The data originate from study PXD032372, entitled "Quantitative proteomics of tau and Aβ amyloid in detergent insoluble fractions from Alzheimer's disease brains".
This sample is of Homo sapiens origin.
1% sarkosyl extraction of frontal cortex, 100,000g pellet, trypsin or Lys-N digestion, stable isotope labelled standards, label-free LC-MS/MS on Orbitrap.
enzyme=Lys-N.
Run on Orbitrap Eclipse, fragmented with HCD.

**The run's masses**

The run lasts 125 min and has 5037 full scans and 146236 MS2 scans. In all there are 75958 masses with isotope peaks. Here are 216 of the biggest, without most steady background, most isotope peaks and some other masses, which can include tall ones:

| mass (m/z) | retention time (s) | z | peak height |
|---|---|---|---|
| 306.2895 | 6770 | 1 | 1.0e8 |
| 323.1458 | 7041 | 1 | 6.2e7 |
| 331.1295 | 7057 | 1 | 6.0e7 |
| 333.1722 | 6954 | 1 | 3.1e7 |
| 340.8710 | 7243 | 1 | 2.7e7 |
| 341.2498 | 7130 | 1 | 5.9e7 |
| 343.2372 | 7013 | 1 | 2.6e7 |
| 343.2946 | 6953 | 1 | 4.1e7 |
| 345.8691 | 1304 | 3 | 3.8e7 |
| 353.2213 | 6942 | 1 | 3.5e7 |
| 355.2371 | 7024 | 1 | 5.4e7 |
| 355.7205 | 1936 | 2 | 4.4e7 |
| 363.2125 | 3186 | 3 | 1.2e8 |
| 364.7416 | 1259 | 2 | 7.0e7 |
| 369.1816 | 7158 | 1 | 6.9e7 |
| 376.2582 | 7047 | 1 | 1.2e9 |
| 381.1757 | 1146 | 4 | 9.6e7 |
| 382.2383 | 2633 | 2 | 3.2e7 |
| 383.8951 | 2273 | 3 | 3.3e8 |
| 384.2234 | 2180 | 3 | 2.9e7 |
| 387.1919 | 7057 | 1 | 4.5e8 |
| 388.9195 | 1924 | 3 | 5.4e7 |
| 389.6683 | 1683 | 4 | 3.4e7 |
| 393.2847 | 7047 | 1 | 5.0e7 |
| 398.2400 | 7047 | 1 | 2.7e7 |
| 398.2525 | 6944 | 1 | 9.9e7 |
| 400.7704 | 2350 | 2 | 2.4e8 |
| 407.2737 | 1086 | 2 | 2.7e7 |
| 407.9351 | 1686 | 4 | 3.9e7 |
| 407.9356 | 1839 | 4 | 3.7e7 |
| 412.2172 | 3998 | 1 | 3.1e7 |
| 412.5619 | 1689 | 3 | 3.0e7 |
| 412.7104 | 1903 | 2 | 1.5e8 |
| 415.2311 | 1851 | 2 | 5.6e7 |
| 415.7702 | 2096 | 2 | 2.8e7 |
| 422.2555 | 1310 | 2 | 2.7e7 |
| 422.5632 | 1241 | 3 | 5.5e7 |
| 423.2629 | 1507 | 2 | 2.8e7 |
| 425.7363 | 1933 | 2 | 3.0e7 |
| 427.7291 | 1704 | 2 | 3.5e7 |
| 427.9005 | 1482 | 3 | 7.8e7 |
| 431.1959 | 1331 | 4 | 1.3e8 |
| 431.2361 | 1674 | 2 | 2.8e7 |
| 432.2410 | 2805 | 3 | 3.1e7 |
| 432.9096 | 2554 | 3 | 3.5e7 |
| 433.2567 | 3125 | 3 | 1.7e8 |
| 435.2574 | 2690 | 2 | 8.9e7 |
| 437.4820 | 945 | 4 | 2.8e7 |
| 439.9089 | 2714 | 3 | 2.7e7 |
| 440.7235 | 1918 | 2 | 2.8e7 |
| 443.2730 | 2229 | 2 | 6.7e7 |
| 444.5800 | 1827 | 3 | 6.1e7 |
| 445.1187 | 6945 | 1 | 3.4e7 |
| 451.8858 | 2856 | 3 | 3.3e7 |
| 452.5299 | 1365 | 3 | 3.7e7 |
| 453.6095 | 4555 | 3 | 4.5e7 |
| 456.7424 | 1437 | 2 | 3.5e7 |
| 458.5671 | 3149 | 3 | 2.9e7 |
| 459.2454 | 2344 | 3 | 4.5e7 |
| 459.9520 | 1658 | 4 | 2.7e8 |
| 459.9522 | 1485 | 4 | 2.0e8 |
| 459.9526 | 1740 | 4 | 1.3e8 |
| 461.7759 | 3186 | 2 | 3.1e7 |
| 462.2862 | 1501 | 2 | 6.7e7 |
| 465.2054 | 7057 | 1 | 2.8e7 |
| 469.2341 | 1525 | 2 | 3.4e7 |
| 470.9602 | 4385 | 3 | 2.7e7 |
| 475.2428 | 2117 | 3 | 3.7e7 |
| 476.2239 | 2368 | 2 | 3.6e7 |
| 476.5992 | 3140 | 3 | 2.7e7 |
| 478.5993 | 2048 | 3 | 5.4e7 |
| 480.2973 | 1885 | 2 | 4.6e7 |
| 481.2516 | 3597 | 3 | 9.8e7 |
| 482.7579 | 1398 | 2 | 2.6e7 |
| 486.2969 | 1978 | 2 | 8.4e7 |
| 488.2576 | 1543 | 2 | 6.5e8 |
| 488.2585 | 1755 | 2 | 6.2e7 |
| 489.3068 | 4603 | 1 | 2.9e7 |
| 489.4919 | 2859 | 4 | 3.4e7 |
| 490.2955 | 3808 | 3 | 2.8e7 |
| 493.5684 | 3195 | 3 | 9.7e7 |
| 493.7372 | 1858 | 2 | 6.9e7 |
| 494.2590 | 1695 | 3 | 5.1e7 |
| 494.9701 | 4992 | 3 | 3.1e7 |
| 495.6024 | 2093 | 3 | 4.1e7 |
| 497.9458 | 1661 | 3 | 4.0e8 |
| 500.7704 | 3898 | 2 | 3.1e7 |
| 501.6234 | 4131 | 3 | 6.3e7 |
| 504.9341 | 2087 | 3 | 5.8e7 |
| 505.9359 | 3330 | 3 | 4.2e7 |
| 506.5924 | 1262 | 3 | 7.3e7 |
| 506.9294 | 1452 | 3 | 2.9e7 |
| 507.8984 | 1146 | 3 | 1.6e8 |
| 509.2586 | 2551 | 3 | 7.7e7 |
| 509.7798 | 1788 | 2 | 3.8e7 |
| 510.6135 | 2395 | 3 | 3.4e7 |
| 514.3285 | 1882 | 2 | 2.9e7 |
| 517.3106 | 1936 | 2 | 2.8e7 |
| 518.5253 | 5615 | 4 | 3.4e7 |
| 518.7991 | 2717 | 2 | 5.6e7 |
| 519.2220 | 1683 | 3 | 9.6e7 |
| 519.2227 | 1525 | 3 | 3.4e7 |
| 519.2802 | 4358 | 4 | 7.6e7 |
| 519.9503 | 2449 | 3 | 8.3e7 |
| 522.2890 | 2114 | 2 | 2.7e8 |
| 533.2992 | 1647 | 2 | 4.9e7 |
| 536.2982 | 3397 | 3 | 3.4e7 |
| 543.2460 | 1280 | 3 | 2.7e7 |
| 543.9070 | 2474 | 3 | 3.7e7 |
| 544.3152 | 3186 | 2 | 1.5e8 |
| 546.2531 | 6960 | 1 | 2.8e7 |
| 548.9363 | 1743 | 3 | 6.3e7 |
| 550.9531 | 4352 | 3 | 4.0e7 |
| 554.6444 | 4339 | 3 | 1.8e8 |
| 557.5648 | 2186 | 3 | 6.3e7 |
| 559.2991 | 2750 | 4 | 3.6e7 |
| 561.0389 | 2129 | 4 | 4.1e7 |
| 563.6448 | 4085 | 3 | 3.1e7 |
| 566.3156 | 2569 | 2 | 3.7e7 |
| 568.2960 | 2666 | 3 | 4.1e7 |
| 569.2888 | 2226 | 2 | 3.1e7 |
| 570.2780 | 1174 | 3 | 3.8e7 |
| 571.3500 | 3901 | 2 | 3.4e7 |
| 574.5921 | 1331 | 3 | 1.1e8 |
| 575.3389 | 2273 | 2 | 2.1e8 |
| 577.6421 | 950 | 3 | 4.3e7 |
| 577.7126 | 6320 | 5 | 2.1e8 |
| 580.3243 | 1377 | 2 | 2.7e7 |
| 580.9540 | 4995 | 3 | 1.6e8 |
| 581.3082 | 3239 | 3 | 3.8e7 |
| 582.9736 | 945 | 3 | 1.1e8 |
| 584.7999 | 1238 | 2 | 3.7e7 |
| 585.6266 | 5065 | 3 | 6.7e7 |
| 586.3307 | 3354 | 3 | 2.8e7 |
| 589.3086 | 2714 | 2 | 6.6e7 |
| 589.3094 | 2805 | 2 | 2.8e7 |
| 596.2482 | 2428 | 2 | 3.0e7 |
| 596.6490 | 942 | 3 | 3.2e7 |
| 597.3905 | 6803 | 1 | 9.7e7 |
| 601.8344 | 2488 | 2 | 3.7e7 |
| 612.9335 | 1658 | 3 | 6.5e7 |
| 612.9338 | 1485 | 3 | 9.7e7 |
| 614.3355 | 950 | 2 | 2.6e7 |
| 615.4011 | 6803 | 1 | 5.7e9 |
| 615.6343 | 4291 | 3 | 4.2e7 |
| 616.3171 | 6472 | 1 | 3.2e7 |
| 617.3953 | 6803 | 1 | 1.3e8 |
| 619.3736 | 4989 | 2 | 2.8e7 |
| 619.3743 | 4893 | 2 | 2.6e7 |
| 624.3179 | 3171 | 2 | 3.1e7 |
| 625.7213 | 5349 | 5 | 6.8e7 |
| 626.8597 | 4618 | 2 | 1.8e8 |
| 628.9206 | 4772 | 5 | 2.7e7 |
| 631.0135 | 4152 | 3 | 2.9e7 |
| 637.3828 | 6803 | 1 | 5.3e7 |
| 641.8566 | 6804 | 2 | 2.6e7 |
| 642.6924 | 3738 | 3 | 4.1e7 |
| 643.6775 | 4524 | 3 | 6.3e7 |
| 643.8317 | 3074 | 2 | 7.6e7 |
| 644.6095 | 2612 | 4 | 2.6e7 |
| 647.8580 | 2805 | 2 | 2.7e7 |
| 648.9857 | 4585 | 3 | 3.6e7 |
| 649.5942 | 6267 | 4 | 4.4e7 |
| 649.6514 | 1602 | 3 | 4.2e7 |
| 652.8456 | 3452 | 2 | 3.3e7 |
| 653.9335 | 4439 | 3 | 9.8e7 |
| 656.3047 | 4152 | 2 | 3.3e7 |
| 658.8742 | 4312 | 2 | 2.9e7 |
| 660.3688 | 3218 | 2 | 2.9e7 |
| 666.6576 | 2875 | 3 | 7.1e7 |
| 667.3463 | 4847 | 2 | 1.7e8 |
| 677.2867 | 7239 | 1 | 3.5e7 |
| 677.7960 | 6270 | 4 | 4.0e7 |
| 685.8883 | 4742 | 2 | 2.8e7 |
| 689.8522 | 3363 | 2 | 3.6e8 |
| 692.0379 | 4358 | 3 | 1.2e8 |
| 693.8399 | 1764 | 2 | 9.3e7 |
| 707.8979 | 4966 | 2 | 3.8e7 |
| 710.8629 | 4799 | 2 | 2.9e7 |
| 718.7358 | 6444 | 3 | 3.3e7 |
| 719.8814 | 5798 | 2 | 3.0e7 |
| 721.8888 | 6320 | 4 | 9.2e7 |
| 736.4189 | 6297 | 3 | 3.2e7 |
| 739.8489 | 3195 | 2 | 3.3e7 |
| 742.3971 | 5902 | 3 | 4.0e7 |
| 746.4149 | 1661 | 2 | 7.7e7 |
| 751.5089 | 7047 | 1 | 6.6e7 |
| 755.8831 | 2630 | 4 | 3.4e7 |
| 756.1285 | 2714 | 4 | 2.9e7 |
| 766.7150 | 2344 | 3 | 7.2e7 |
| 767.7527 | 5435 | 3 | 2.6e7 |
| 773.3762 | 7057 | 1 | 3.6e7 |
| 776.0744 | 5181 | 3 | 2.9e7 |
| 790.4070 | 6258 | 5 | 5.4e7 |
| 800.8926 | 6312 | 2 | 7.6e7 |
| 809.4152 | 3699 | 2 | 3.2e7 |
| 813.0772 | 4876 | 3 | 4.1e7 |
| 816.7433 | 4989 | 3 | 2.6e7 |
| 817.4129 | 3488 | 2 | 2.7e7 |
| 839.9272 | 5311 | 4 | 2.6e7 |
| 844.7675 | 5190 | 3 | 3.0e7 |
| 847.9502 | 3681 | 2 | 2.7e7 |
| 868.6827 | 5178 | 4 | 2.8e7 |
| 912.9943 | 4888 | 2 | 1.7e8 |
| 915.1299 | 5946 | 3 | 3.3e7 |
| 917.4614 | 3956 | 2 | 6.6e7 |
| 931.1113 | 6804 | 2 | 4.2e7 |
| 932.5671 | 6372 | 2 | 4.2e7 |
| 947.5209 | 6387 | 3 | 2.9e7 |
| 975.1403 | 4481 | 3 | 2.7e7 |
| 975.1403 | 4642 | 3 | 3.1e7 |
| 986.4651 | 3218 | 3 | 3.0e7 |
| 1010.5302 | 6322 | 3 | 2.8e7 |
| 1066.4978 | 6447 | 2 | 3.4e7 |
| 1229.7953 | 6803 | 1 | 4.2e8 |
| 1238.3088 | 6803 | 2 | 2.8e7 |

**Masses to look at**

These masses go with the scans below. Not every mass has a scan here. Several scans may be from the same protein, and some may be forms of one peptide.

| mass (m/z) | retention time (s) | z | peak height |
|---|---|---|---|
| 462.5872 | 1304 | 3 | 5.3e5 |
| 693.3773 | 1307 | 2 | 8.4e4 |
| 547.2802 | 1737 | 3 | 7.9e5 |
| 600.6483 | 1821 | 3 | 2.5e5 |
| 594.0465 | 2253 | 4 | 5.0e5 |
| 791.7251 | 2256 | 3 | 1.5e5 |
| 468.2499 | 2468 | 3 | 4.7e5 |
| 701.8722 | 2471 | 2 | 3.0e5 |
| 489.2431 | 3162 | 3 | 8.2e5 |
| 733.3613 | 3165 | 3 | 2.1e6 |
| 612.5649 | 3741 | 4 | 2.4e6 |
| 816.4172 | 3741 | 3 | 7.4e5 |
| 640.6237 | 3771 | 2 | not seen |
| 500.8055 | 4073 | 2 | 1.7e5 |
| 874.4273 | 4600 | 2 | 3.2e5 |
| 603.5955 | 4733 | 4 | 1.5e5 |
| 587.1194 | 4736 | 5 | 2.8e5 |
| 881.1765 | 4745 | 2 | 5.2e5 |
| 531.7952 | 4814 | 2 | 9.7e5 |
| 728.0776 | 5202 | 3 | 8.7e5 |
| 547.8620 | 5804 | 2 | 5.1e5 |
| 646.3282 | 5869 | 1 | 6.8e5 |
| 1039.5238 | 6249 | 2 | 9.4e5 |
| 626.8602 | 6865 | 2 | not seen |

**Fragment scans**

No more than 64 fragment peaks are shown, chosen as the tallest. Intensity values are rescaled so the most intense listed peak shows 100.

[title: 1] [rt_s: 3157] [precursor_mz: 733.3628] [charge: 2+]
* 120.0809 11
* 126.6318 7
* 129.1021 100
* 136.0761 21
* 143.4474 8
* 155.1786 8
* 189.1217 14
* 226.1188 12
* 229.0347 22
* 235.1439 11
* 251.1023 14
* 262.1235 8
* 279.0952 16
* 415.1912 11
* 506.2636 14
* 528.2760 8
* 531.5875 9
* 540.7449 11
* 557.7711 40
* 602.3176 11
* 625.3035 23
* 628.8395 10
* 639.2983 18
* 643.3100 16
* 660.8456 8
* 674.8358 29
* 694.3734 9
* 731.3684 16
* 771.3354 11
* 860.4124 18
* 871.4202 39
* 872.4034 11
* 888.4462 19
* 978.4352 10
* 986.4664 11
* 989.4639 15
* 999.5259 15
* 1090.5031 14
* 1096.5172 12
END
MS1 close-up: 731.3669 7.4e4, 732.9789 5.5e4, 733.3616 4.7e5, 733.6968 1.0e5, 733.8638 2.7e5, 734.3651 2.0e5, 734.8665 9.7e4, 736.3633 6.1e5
Possible sequences:
1. KNGDLDEVKDYVA (prob. 99%)
Protein: Myotrophin (MTPN, P58546)
Assignments: 189.1217 y2, 694.3734 y6, 415.1912 b4, 528.2760 b5, 643.3100 b6, 871.4202 b8, 999.5259 b9, 557.7711 b10^2, 639.2983 b11^2, 226.1188 b2-17, 625.3035 b6-18, 1096.5172 b10-18, 136.0761 immonium Y

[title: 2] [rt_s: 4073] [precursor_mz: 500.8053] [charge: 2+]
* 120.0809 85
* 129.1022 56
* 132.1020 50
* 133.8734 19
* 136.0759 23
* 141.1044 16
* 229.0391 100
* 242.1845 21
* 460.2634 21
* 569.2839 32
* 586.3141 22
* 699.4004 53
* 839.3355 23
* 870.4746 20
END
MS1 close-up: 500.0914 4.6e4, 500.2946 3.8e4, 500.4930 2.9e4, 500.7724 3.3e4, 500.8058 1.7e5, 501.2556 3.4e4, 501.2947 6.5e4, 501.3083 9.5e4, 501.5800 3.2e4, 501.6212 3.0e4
Possible sequences:
1. KLTENLVAL (prob. 90%)
Protein: Cyclin-dependent kinase 18 (CDK18, Q07002) (or a close relative)
Assignments: 132.1020 y1, 242.1845 b2, 586.3141 b5, 699.4004 b6, 569.2839 b5-17

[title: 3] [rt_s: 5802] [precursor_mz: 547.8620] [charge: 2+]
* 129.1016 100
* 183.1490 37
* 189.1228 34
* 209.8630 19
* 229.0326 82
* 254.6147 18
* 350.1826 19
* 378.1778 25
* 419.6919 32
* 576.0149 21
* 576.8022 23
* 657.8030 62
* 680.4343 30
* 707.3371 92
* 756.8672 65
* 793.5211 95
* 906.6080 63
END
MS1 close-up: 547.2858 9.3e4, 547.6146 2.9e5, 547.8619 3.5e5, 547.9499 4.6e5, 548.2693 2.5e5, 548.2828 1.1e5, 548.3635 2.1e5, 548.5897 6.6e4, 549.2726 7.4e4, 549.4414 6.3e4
Possible sequences:
1. KLLEPVLLLG (prob. 90%)
Protein: Small ribosomal subunit protein uS9 (RPS16, P62249)
Assignments: 189.1228 y2, 680.4343 b6, 793.5211 b7, 906.6080 b8

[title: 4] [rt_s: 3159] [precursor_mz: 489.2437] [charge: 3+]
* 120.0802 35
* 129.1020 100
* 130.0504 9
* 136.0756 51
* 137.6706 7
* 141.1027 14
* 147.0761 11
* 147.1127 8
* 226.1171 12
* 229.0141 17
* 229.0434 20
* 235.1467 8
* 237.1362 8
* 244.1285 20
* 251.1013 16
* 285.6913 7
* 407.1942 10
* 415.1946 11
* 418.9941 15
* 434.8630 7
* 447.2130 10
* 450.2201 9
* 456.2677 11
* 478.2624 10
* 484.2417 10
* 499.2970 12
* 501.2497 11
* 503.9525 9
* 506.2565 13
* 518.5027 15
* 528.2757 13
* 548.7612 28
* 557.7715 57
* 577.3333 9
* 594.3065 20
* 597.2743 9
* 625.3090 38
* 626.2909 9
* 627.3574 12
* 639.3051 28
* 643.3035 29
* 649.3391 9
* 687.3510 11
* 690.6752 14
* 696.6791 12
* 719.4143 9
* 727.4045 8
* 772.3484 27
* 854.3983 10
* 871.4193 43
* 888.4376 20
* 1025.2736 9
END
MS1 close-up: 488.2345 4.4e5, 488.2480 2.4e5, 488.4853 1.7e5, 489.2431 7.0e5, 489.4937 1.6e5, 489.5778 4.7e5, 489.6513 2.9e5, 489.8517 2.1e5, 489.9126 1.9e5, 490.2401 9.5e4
The same neutral mass as scan 1, at another charge and at about the same time. Recurring here: that scan's b4, b5, b6, b8, b10^2 and b11^2.
Possible sequences:
1. KNGDLDEVKDYVA (prob. 99%)
Protein: Myotrophin (MTPN, P58546)
Assignments: 415.1946 b4, 528.2757 b5, 643.3035 b6, 772.3484 b7, 871.4193 b8, 557.7715 b10^2, 639.3051 b11^2, 226.1171 b2-17, 854.3983 b8-17, 548.7612 b10-18^2, 407.1942 int. KDY, 136.0756 immonium Y

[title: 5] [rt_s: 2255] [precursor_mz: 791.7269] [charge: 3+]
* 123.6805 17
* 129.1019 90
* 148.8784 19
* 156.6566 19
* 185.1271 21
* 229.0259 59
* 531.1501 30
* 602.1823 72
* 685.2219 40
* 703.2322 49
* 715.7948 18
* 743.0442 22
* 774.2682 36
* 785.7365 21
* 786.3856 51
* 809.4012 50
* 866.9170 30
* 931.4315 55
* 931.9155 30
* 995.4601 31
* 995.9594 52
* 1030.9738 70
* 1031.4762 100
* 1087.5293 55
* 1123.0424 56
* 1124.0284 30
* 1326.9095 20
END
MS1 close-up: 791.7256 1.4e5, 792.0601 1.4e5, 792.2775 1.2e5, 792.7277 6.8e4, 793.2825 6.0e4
Possible sequences:
1. KALAQEDQGAGEVERTSRAVEE (prob. 90%)
Protein: Spectrin beta chain, non-erythrocytic 2 (SPTBN2, O15020)
Assignments: 809.4012 y15^2, 866.9170 y16^2, 931.4315 y17^2, 995.4601 y18^2, 1030.9738 y19^2, 1087.5293 y20^2, 1123.0424 y21^2, 785.7365 parent-18^3, 995.9594 y18^2 13C, 1031.4762 y19^2 13C

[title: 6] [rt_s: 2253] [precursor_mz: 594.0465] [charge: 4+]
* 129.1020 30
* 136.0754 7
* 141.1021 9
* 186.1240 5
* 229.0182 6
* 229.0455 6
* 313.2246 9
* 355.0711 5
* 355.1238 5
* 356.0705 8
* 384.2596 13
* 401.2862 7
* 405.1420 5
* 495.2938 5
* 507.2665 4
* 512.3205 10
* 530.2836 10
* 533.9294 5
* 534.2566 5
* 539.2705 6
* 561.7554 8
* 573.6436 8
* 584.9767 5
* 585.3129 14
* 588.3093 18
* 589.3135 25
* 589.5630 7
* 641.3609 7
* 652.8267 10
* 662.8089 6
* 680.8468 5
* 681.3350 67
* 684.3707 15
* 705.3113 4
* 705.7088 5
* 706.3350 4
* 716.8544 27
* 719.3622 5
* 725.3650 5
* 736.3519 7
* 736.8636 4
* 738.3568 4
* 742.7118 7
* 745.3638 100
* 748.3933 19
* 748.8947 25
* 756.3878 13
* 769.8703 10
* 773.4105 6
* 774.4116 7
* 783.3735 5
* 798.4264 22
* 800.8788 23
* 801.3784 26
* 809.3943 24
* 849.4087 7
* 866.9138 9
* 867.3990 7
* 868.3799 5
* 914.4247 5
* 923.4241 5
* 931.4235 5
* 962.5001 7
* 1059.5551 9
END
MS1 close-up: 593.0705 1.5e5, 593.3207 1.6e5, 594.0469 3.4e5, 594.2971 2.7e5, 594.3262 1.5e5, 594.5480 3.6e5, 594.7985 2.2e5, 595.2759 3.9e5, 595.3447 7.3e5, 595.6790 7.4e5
Same neutral mass as scan 5, at another charge and at about the same time. The peaks in common include scan 5's y15^2, y16^2 and y17^2.
Possible sequences:
1. KALAQEDQGAGEVERTSRAVEE (prob. 99%)
Protein: Spectrin beta chain, non-erythrocytic 2 (SPTBN2, O15020)
Assignments: 588.3093 y10^2, 652.8267 y11^2, 681.3350 y12^2, 716.8544 y13^2, 745.3638 y14^2, 809.3943 y15^2, 866.9138 y16^2, 931.4235 y17^2, 313.2246 b3, 384.2596 b4, 512.3205 b5, 641.3609 b6, 756.3878 b7, 742.7118 b21^3, 736.3519 y14-18^2, 800.8788 y15-17^2, 495.2938 b5-17, 783.3735 b15-17^2, 801.3784 y15-17^2 13C

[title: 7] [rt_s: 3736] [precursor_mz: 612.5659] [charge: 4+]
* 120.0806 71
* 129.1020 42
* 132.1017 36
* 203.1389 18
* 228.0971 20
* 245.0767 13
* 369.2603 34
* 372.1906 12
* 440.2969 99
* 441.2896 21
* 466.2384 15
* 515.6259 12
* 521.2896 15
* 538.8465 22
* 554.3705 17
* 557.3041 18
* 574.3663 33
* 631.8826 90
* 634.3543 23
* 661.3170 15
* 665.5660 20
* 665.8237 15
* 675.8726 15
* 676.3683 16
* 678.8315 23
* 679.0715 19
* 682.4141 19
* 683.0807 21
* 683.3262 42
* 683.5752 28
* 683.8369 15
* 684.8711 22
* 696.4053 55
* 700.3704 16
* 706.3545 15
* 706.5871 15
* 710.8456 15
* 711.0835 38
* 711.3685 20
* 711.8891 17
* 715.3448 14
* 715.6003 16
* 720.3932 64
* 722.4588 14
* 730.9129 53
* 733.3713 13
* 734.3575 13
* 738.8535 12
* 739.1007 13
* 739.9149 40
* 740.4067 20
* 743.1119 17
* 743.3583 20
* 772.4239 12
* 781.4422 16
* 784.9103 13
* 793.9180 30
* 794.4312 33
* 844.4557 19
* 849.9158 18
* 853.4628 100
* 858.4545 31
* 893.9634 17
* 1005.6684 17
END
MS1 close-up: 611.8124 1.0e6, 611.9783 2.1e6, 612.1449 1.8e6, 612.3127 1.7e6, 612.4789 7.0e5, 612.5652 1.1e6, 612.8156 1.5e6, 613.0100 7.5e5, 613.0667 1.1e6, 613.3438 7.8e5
Possible sequences:
1. KGADKTVKGPDGLTAFEATDNQAI (prob. 90%)
Protein: Myotrophin (MTPN, P58546)
Assignments: 132.1017 y1, 203.1389 y2, 661.3170 y6, 372.1906 b4, 634.3543 b13^2, 684.8711 b14^2, 720.3932 b15^2, 793.9180 b16^2, 858.4545 b17^2, 893.9634 b18^2, 706.3545 b21^3, 120.0806 b3-18^2, 675.8726 b14-18^2, 676.3683 b14-17^2, 711.8891 b15-17^2, 784.9103 b16-18^2

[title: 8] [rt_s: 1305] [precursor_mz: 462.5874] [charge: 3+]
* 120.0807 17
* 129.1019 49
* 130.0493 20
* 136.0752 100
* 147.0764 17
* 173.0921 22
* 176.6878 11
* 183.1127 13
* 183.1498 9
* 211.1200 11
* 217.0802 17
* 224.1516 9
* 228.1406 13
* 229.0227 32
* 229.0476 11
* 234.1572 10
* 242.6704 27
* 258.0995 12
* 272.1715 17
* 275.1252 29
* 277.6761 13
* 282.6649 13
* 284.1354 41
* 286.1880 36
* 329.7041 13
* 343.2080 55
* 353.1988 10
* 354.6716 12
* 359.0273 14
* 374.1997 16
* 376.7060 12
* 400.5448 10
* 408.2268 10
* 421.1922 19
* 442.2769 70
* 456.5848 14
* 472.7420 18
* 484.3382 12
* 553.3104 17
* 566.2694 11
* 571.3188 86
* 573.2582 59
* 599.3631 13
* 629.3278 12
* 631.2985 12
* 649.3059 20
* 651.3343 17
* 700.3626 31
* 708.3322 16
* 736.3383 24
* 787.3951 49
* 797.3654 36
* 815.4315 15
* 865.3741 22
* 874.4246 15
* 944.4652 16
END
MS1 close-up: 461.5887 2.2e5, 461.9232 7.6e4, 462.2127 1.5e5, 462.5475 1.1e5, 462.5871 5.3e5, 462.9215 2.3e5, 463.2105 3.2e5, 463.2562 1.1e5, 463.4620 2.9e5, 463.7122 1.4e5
Possible sequences:
1. KRNLSSEEVARP (prob. 99%)
Protein: SH3-containing GRB2-like protein 3-interacting protein 1 (SGIP1, Q9BQI5)
Assignments: 272.1715 y2, 343.2080 y3, 442.2769 y4, 571.3188 y5, 700.3626 y6, 787.3951 y7, 874.4246 y8, 629.3278 y11^2, 599.3631 b5, 815.4315 b7, 408.2268 b7^2, 944.4652 b8, 472.7420 b8^2, 553.3104 y5-18, 456.5848 parent-18^3

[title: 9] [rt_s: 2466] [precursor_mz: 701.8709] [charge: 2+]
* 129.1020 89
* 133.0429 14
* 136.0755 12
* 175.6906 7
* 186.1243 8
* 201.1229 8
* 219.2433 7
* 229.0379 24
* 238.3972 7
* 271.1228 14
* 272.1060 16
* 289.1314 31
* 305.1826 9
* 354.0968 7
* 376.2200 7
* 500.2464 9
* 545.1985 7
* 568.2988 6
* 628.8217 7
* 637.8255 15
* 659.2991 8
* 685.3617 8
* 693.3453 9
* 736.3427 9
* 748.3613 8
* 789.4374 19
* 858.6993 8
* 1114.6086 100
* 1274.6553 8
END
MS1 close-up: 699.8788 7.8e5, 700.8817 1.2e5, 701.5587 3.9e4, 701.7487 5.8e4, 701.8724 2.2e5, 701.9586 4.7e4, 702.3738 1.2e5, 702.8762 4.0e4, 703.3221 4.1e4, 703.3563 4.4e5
Possible sequences:
1. KC(+57.02)PDIATQLAGTK (prob. 99%)
Protein: Glutathione synthetase (GSS, P48637)
Assignments: 305.1826 y3, 376.2200 y4, 789.4374 y8, 1114.6086 y11, 1274.6553 y12, 637.8255 y12^2, 289.1314 b2, 628.8217 b12^2, 129.1020 y1-18, 271.1228 b2-18, 272.1060 b2-17, 133.0429 immonium C(cam)

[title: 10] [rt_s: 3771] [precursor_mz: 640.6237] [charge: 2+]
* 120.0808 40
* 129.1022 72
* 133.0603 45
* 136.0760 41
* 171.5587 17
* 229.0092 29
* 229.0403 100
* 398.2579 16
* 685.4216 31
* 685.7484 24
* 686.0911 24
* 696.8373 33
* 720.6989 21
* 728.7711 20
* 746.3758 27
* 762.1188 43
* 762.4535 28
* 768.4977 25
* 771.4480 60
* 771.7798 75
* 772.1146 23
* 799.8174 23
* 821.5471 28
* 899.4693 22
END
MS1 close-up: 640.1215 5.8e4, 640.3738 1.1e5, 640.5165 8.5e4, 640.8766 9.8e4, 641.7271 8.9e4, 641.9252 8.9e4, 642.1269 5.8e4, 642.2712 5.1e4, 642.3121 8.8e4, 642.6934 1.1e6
Possible sequences: unassigned

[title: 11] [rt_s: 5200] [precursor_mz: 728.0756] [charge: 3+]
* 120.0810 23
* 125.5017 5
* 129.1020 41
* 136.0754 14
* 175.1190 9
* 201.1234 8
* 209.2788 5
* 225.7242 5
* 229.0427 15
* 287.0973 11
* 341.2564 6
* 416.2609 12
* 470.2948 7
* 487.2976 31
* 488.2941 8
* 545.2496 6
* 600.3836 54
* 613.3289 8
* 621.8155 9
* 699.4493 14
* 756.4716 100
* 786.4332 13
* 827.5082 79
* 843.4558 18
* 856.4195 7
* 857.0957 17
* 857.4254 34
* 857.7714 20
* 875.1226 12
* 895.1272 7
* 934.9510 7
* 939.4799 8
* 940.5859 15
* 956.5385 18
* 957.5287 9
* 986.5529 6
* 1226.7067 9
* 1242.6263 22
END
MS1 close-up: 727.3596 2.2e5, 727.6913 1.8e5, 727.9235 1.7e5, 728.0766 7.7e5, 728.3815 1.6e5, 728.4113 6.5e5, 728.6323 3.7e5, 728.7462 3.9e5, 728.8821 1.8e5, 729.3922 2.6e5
Possible sequences:
1. KVIESTQGLGNDLAGVLALQR (prob. 99%)
Protein: Spectrin beta chain, non-erythrocytic 2 (SPTBN2, O15020)
Assignments: 175.1190 y1, 416.2609 y3, 487.2976 y4, 600.3836 y5, 699.4493 y6, 756.4716 y7, 827.5082 y8, 940.5859 y9, 341.2564 b3, 470.2948 b4, 786.4332 b7, 843.4558 b8, 956.5385 b9, 1242.6263 b12, 621.8155 b12^2, 287.0973 int. GND

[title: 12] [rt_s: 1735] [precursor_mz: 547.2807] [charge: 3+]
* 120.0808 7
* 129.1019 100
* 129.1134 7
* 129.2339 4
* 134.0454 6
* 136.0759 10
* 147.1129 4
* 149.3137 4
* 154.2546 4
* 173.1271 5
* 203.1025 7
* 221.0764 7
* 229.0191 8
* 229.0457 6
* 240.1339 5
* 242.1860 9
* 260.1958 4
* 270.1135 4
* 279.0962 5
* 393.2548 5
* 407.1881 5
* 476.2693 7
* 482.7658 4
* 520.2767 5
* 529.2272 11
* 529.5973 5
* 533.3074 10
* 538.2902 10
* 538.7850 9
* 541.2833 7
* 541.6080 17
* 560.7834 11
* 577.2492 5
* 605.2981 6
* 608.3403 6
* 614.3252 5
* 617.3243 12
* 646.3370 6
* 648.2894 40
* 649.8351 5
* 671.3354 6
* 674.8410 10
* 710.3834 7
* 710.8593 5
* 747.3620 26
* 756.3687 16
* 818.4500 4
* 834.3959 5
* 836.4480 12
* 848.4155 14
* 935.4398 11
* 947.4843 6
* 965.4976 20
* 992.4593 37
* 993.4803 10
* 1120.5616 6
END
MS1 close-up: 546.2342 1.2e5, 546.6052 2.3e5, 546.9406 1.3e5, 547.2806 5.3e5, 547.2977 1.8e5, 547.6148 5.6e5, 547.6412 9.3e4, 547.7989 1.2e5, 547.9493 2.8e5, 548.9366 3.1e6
Possible sequences:
1. KYDLKGSTVAREASD (prob. 99%)
Protein: Phosphatidylinositol 5-phosphate 4-kinase type-2 alpha (PIP4K2A, P48426) (or a close relative)
Assignments: 134.0454 y1, 221.0764 y2, 577.2492 y5, 648.2894 y6, 747.3620 y7, 848.4155 y8, 935.4398 y9, 992.4593 y10, 1120.5616 y11, 560.7834 y11^2, 617.3243 y12^2, 674.8410 y13^2, 756.3687 y14^2, 407.1881 b3, 520.2767 b4, 710.3834 b13^2, 541.2833 parent-18^3, 541.6080 parent-17^3, 242.1860 int. LK, 279.0962 int. YD, 129.1134 immonium R, 136.0759 immonium Y

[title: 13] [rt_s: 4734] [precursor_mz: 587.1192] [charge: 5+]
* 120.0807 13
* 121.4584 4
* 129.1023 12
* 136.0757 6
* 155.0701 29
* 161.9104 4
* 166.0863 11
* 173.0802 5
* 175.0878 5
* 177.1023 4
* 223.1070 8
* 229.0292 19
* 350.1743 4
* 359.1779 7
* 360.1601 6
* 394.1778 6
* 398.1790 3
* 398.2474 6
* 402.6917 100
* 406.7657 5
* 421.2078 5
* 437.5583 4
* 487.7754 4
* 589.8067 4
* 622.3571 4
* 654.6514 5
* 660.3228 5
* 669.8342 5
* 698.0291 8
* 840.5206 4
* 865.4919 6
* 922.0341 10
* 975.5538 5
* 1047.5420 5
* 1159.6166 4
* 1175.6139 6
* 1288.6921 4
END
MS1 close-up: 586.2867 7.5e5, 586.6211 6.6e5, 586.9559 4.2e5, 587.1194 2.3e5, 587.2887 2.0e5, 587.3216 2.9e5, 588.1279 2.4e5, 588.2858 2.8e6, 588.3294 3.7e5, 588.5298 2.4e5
Possible sequences:
1. KEIKDILIQYDRTLLVADPRRC(+57.02)ES (prob. 90%)
Protein: Small ribosomal subunit protein uS9 (RPS16, P62249)
Assignments: 402.6917 y6^2, 660.3228 y16^3, 698.0291 y17^3, 1159.6166 y19^2, 840.5206 b7, 865.4919 b14^2, 922.0341 b15^2, 394.1778 y6-17^2, 136.0757 immonium Y

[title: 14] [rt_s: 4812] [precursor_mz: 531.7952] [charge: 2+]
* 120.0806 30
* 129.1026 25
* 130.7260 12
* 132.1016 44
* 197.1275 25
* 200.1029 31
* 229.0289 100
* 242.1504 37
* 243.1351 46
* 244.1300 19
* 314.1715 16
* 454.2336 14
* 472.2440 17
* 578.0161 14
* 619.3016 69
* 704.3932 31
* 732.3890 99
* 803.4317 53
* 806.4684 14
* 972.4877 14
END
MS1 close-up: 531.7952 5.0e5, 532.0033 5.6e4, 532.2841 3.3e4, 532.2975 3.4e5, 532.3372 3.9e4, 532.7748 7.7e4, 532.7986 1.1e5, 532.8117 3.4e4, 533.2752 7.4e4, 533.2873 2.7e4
Possible sequences:
1. KDVEFLAQL (prob. 99%)
Protein: Phosphatidylinositol 5-phosphate 4-kinase type-2 alpha (PIP4K2A, P48426)
Assignments: 132.1016 y1, 244.1300 b2, 472.2440 b4, 619.3016 b5, 732.3890 b6, 803.4317 b7, 242.1504 y2-18, 243.1351 y2-17, 314.1715 y3-17, 454.2336 b4-18, 704.3932 a6, 200.1029 int. AQ, 120.0806 immonium F

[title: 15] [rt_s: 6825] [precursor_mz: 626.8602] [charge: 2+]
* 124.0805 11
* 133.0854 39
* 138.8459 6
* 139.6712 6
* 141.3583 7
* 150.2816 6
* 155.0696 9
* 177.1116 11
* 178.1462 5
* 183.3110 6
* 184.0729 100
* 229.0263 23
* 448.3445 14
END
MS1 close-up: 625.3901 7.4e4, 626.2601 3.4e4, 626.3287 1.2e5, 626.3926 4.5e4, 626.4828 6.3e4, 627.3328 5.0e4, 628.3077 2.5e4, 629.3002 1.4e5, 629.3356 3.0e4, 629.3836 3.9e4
Possible sequences: none found

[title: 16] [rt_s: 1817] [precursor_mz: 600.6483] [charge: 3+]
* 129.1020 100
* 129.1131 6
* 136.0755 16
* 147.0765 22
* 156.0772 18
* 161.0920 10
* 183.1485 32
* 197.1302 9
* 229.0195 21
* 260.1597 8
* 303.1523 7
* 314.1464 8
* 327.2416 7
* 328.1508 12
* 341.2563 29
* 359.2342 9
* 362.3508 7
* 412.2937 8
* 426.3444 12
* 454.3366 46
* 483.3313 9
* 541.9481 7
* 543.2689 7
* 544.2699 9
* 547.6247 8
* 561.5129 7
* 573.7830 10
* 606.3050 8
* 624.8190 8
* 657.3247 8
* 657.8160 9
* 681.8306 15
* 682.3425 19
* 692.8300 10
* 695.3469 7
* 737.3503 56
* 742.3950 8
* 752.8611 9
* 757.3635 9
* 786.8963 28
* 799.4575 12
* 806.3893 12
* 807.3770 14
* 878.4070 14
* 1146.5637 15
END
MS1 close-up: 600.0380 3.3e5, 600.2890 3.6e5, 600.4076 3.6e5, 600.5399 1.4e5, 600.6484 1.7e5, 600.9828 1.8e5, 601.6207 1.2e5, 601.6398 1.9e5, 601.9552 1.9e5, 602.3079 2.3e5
Possible sequences:
1. KVVPETPKDTRC(+57.02)VEAA (prob. 90%)
Protein: APC membrane recruitment protein 2 (AMER2, Q8N7J2)
Assignments: 161.0920 y2, 806.3893 y7, 1146.5637 y10, 573.7830 y10^2, 737.3503 y13^2, 786.8963 y14^2, 327.2416 b3, 129.1131 immonium R

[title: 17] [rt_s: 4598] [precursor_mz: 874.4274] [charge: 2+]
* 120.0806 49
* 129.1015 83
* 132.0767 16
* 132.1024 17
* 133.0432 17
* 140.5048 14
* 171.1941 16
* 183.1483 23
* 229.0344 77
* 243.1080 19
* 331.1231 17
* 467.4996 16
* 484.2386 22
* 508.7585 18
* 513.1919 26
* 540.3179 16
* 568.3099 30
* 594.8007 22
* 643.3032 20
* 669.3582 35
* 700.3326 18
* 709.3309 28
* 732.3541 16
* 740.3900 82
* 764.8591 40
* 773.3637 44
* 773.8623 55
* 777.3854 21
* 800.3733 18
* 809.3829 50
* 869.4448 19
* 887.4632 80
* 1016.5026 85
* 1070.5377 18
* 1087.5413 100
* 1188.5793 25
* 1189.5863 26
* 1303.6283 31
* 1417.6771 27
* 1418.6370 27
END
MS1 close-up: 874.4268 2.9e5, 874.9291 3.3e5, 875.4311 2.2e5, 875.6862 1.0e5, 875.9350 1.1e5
Possible sequences:
1. KGPDGLTAFEATDNQAI (prob. 99%)
Protein: Myotrophin (MTPN, P58546)
Assignments: 132.1024 y1, 732.3541 y7, 568.3099 b6, 669.3582 b7, 740.3900 b8, 887.4632 b9, 1016.5026 b10, 508.7585 b10^2, 1087.5413 b11, 1188.5793 b12, 594.8007 b12^2, 1303.6283 b13, 1417.6771 b14, 709.3309 b14^2, 773.3637 b15^2, 643.3032 y6-18, 869.4448 b9-18, 700.3326 b14-18^2, 764.8591 b15-17^2, 800.3733 b16-17^2, 540.3179 a6, 243.1080 int. NQ, 331.1231 int. TDN, 484.2386 int. PDGLT, 120.0806 immonium F, 773.8623 b15^2 13C, 1189.5863 b12 13C

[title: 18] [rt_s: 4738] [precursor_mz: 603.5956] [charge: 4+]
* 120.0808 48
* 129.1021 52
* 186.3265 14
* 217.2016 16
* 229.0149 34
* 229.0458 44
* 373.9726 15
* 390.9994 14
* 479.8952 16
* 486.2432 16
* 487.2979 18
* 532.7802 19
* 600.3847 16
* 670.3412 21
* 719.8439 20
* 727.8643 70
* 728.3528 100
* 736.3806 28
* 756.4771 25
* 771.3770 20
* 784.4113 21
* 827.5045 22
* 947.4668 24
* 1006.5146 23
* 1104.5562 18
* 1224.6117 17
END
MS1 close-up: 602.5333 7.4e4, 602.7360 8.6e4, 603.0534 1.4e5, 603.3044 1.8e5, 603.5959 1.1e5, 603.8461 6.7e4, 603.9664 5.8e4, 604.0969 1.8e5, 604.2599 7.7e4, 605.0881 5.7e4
Compared with scan 11, the neutral mass is about 229.15 Da heavier. The peaks in common include scan 11's y4, y5, y7 and y8. Shifted by that mass, divided by the ion's charge: that scan's b12^2 to 736.3806 (b14^2 here).
Possible sequences:
1. KTKVIESTQGLGNDLAGVLALQR (prob. 60%)
Protein: Spectrin beta chain, non-erythrocytic 2 (SPTBN2, O15020), if the peptide is right
Assignments: 487.2979 y4, 600.3847 y5, 756.4771 y7, 827.5045 y8, 736.3806 b14^2, 727.8643 b14-17^2, 784.4113 b15-17^2

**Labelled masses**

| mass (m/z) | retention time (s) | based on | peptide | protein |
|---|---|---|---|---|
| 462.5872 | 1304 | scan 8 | KRNLSSEEVARP | SGIP1 |
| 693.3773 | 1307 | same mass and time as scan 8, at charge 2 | KRNLSSEEVARP | SGIP1 |
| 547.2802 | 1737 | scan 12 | KYDLKGSTVAREASD | PIP4K2A (or a close relative) |
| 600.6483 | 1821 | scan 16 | KVVPETPKDTRC(+57.02)VEAA | AMER2 |
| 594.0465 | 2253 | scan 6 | KALAQEDQGAGEVERTSRAVEE | SPTBN2 |
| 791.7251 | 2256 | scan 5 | KALAQEDQGAGEVERTSRAVEE | SPTBN2 |
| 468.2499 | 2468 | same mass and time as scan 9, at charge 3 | KC(+57.02)PDIATQLAGTK | GSS |
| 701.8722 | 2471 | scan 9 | KC(+57.02)PDIATQLAGTK | GSS |
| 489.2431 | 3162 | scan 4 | KNGDLDEVKDYVA | MTPN |
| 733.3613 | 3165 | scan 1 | KNGDLDEVKDYVA | MTPN |
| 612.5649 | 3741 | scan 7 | KGADKTVKGPDGLTAFEATDNQAI | MTPN |
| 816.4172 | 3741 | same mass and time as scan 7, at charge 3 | KGADKTVKGPDGLTAFEATDNQAI | MTPN |
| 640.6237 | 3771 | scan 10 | unassigned | - |
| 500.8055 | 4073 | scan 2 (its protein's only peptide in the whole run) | KLTENLVAL | CDK18 (or a close relative) (rests on one peptide) |
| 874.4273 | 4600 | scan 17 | KGPDGLTAFEATDNQAI | MTPN |
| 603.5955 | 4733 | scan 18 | KTKVIESTQGLGNDLAGVLALQR (uncertain) | SPTBN2, if the peptide is right |
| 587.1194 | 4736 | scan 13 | KEIKDILIQYDRTLLVADPRRC(+57.02)ES | RPS16 |
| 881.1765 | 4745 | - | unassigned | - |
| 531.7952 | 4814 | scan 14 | KDVEFLAQL | PIP4K2A |
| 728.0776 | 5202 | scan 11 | KVIESTQGLGNDLAGVLALQR | SPTBN2 |
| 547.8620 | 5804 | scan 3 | KLLEPVLLLG | RPS16 |
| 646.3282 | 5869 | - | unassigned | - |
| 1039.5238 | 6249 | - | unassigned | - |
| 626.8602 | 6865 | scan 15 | unassigned | - |

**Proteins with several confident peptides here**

- Scans 1, 4, 7 and 17: 3 peptides of Myotrophin (MTPN, P58546). These scans cover residues 11-23 and 90-113 of its 118 residues.
- Scans 3 and 13: 2 peptides of Small ribosomal subunit protein uS9 (RPS16, P62249). These scans cover residues 50-59 and 106-129 of its 146 residues.
- Scans 5, 6 and 11: 2 peptides of Spectrin beta chain, non-erythrocytic 2 (SPTBN2, O15020). These scans cover residues 979-999 and 1447-1468 of its 2390 residues. Scan 18 may belong here too.
- Scans 12 and 14: 2 peptides of Phosphatidylinositol 5-phosphate 4-kinase type-2 alpha (PIP4K2A, P48426). These scans cover residues 209-223 and 261-269 of its 406 residues. 1 of the peptides could also come from a close relative.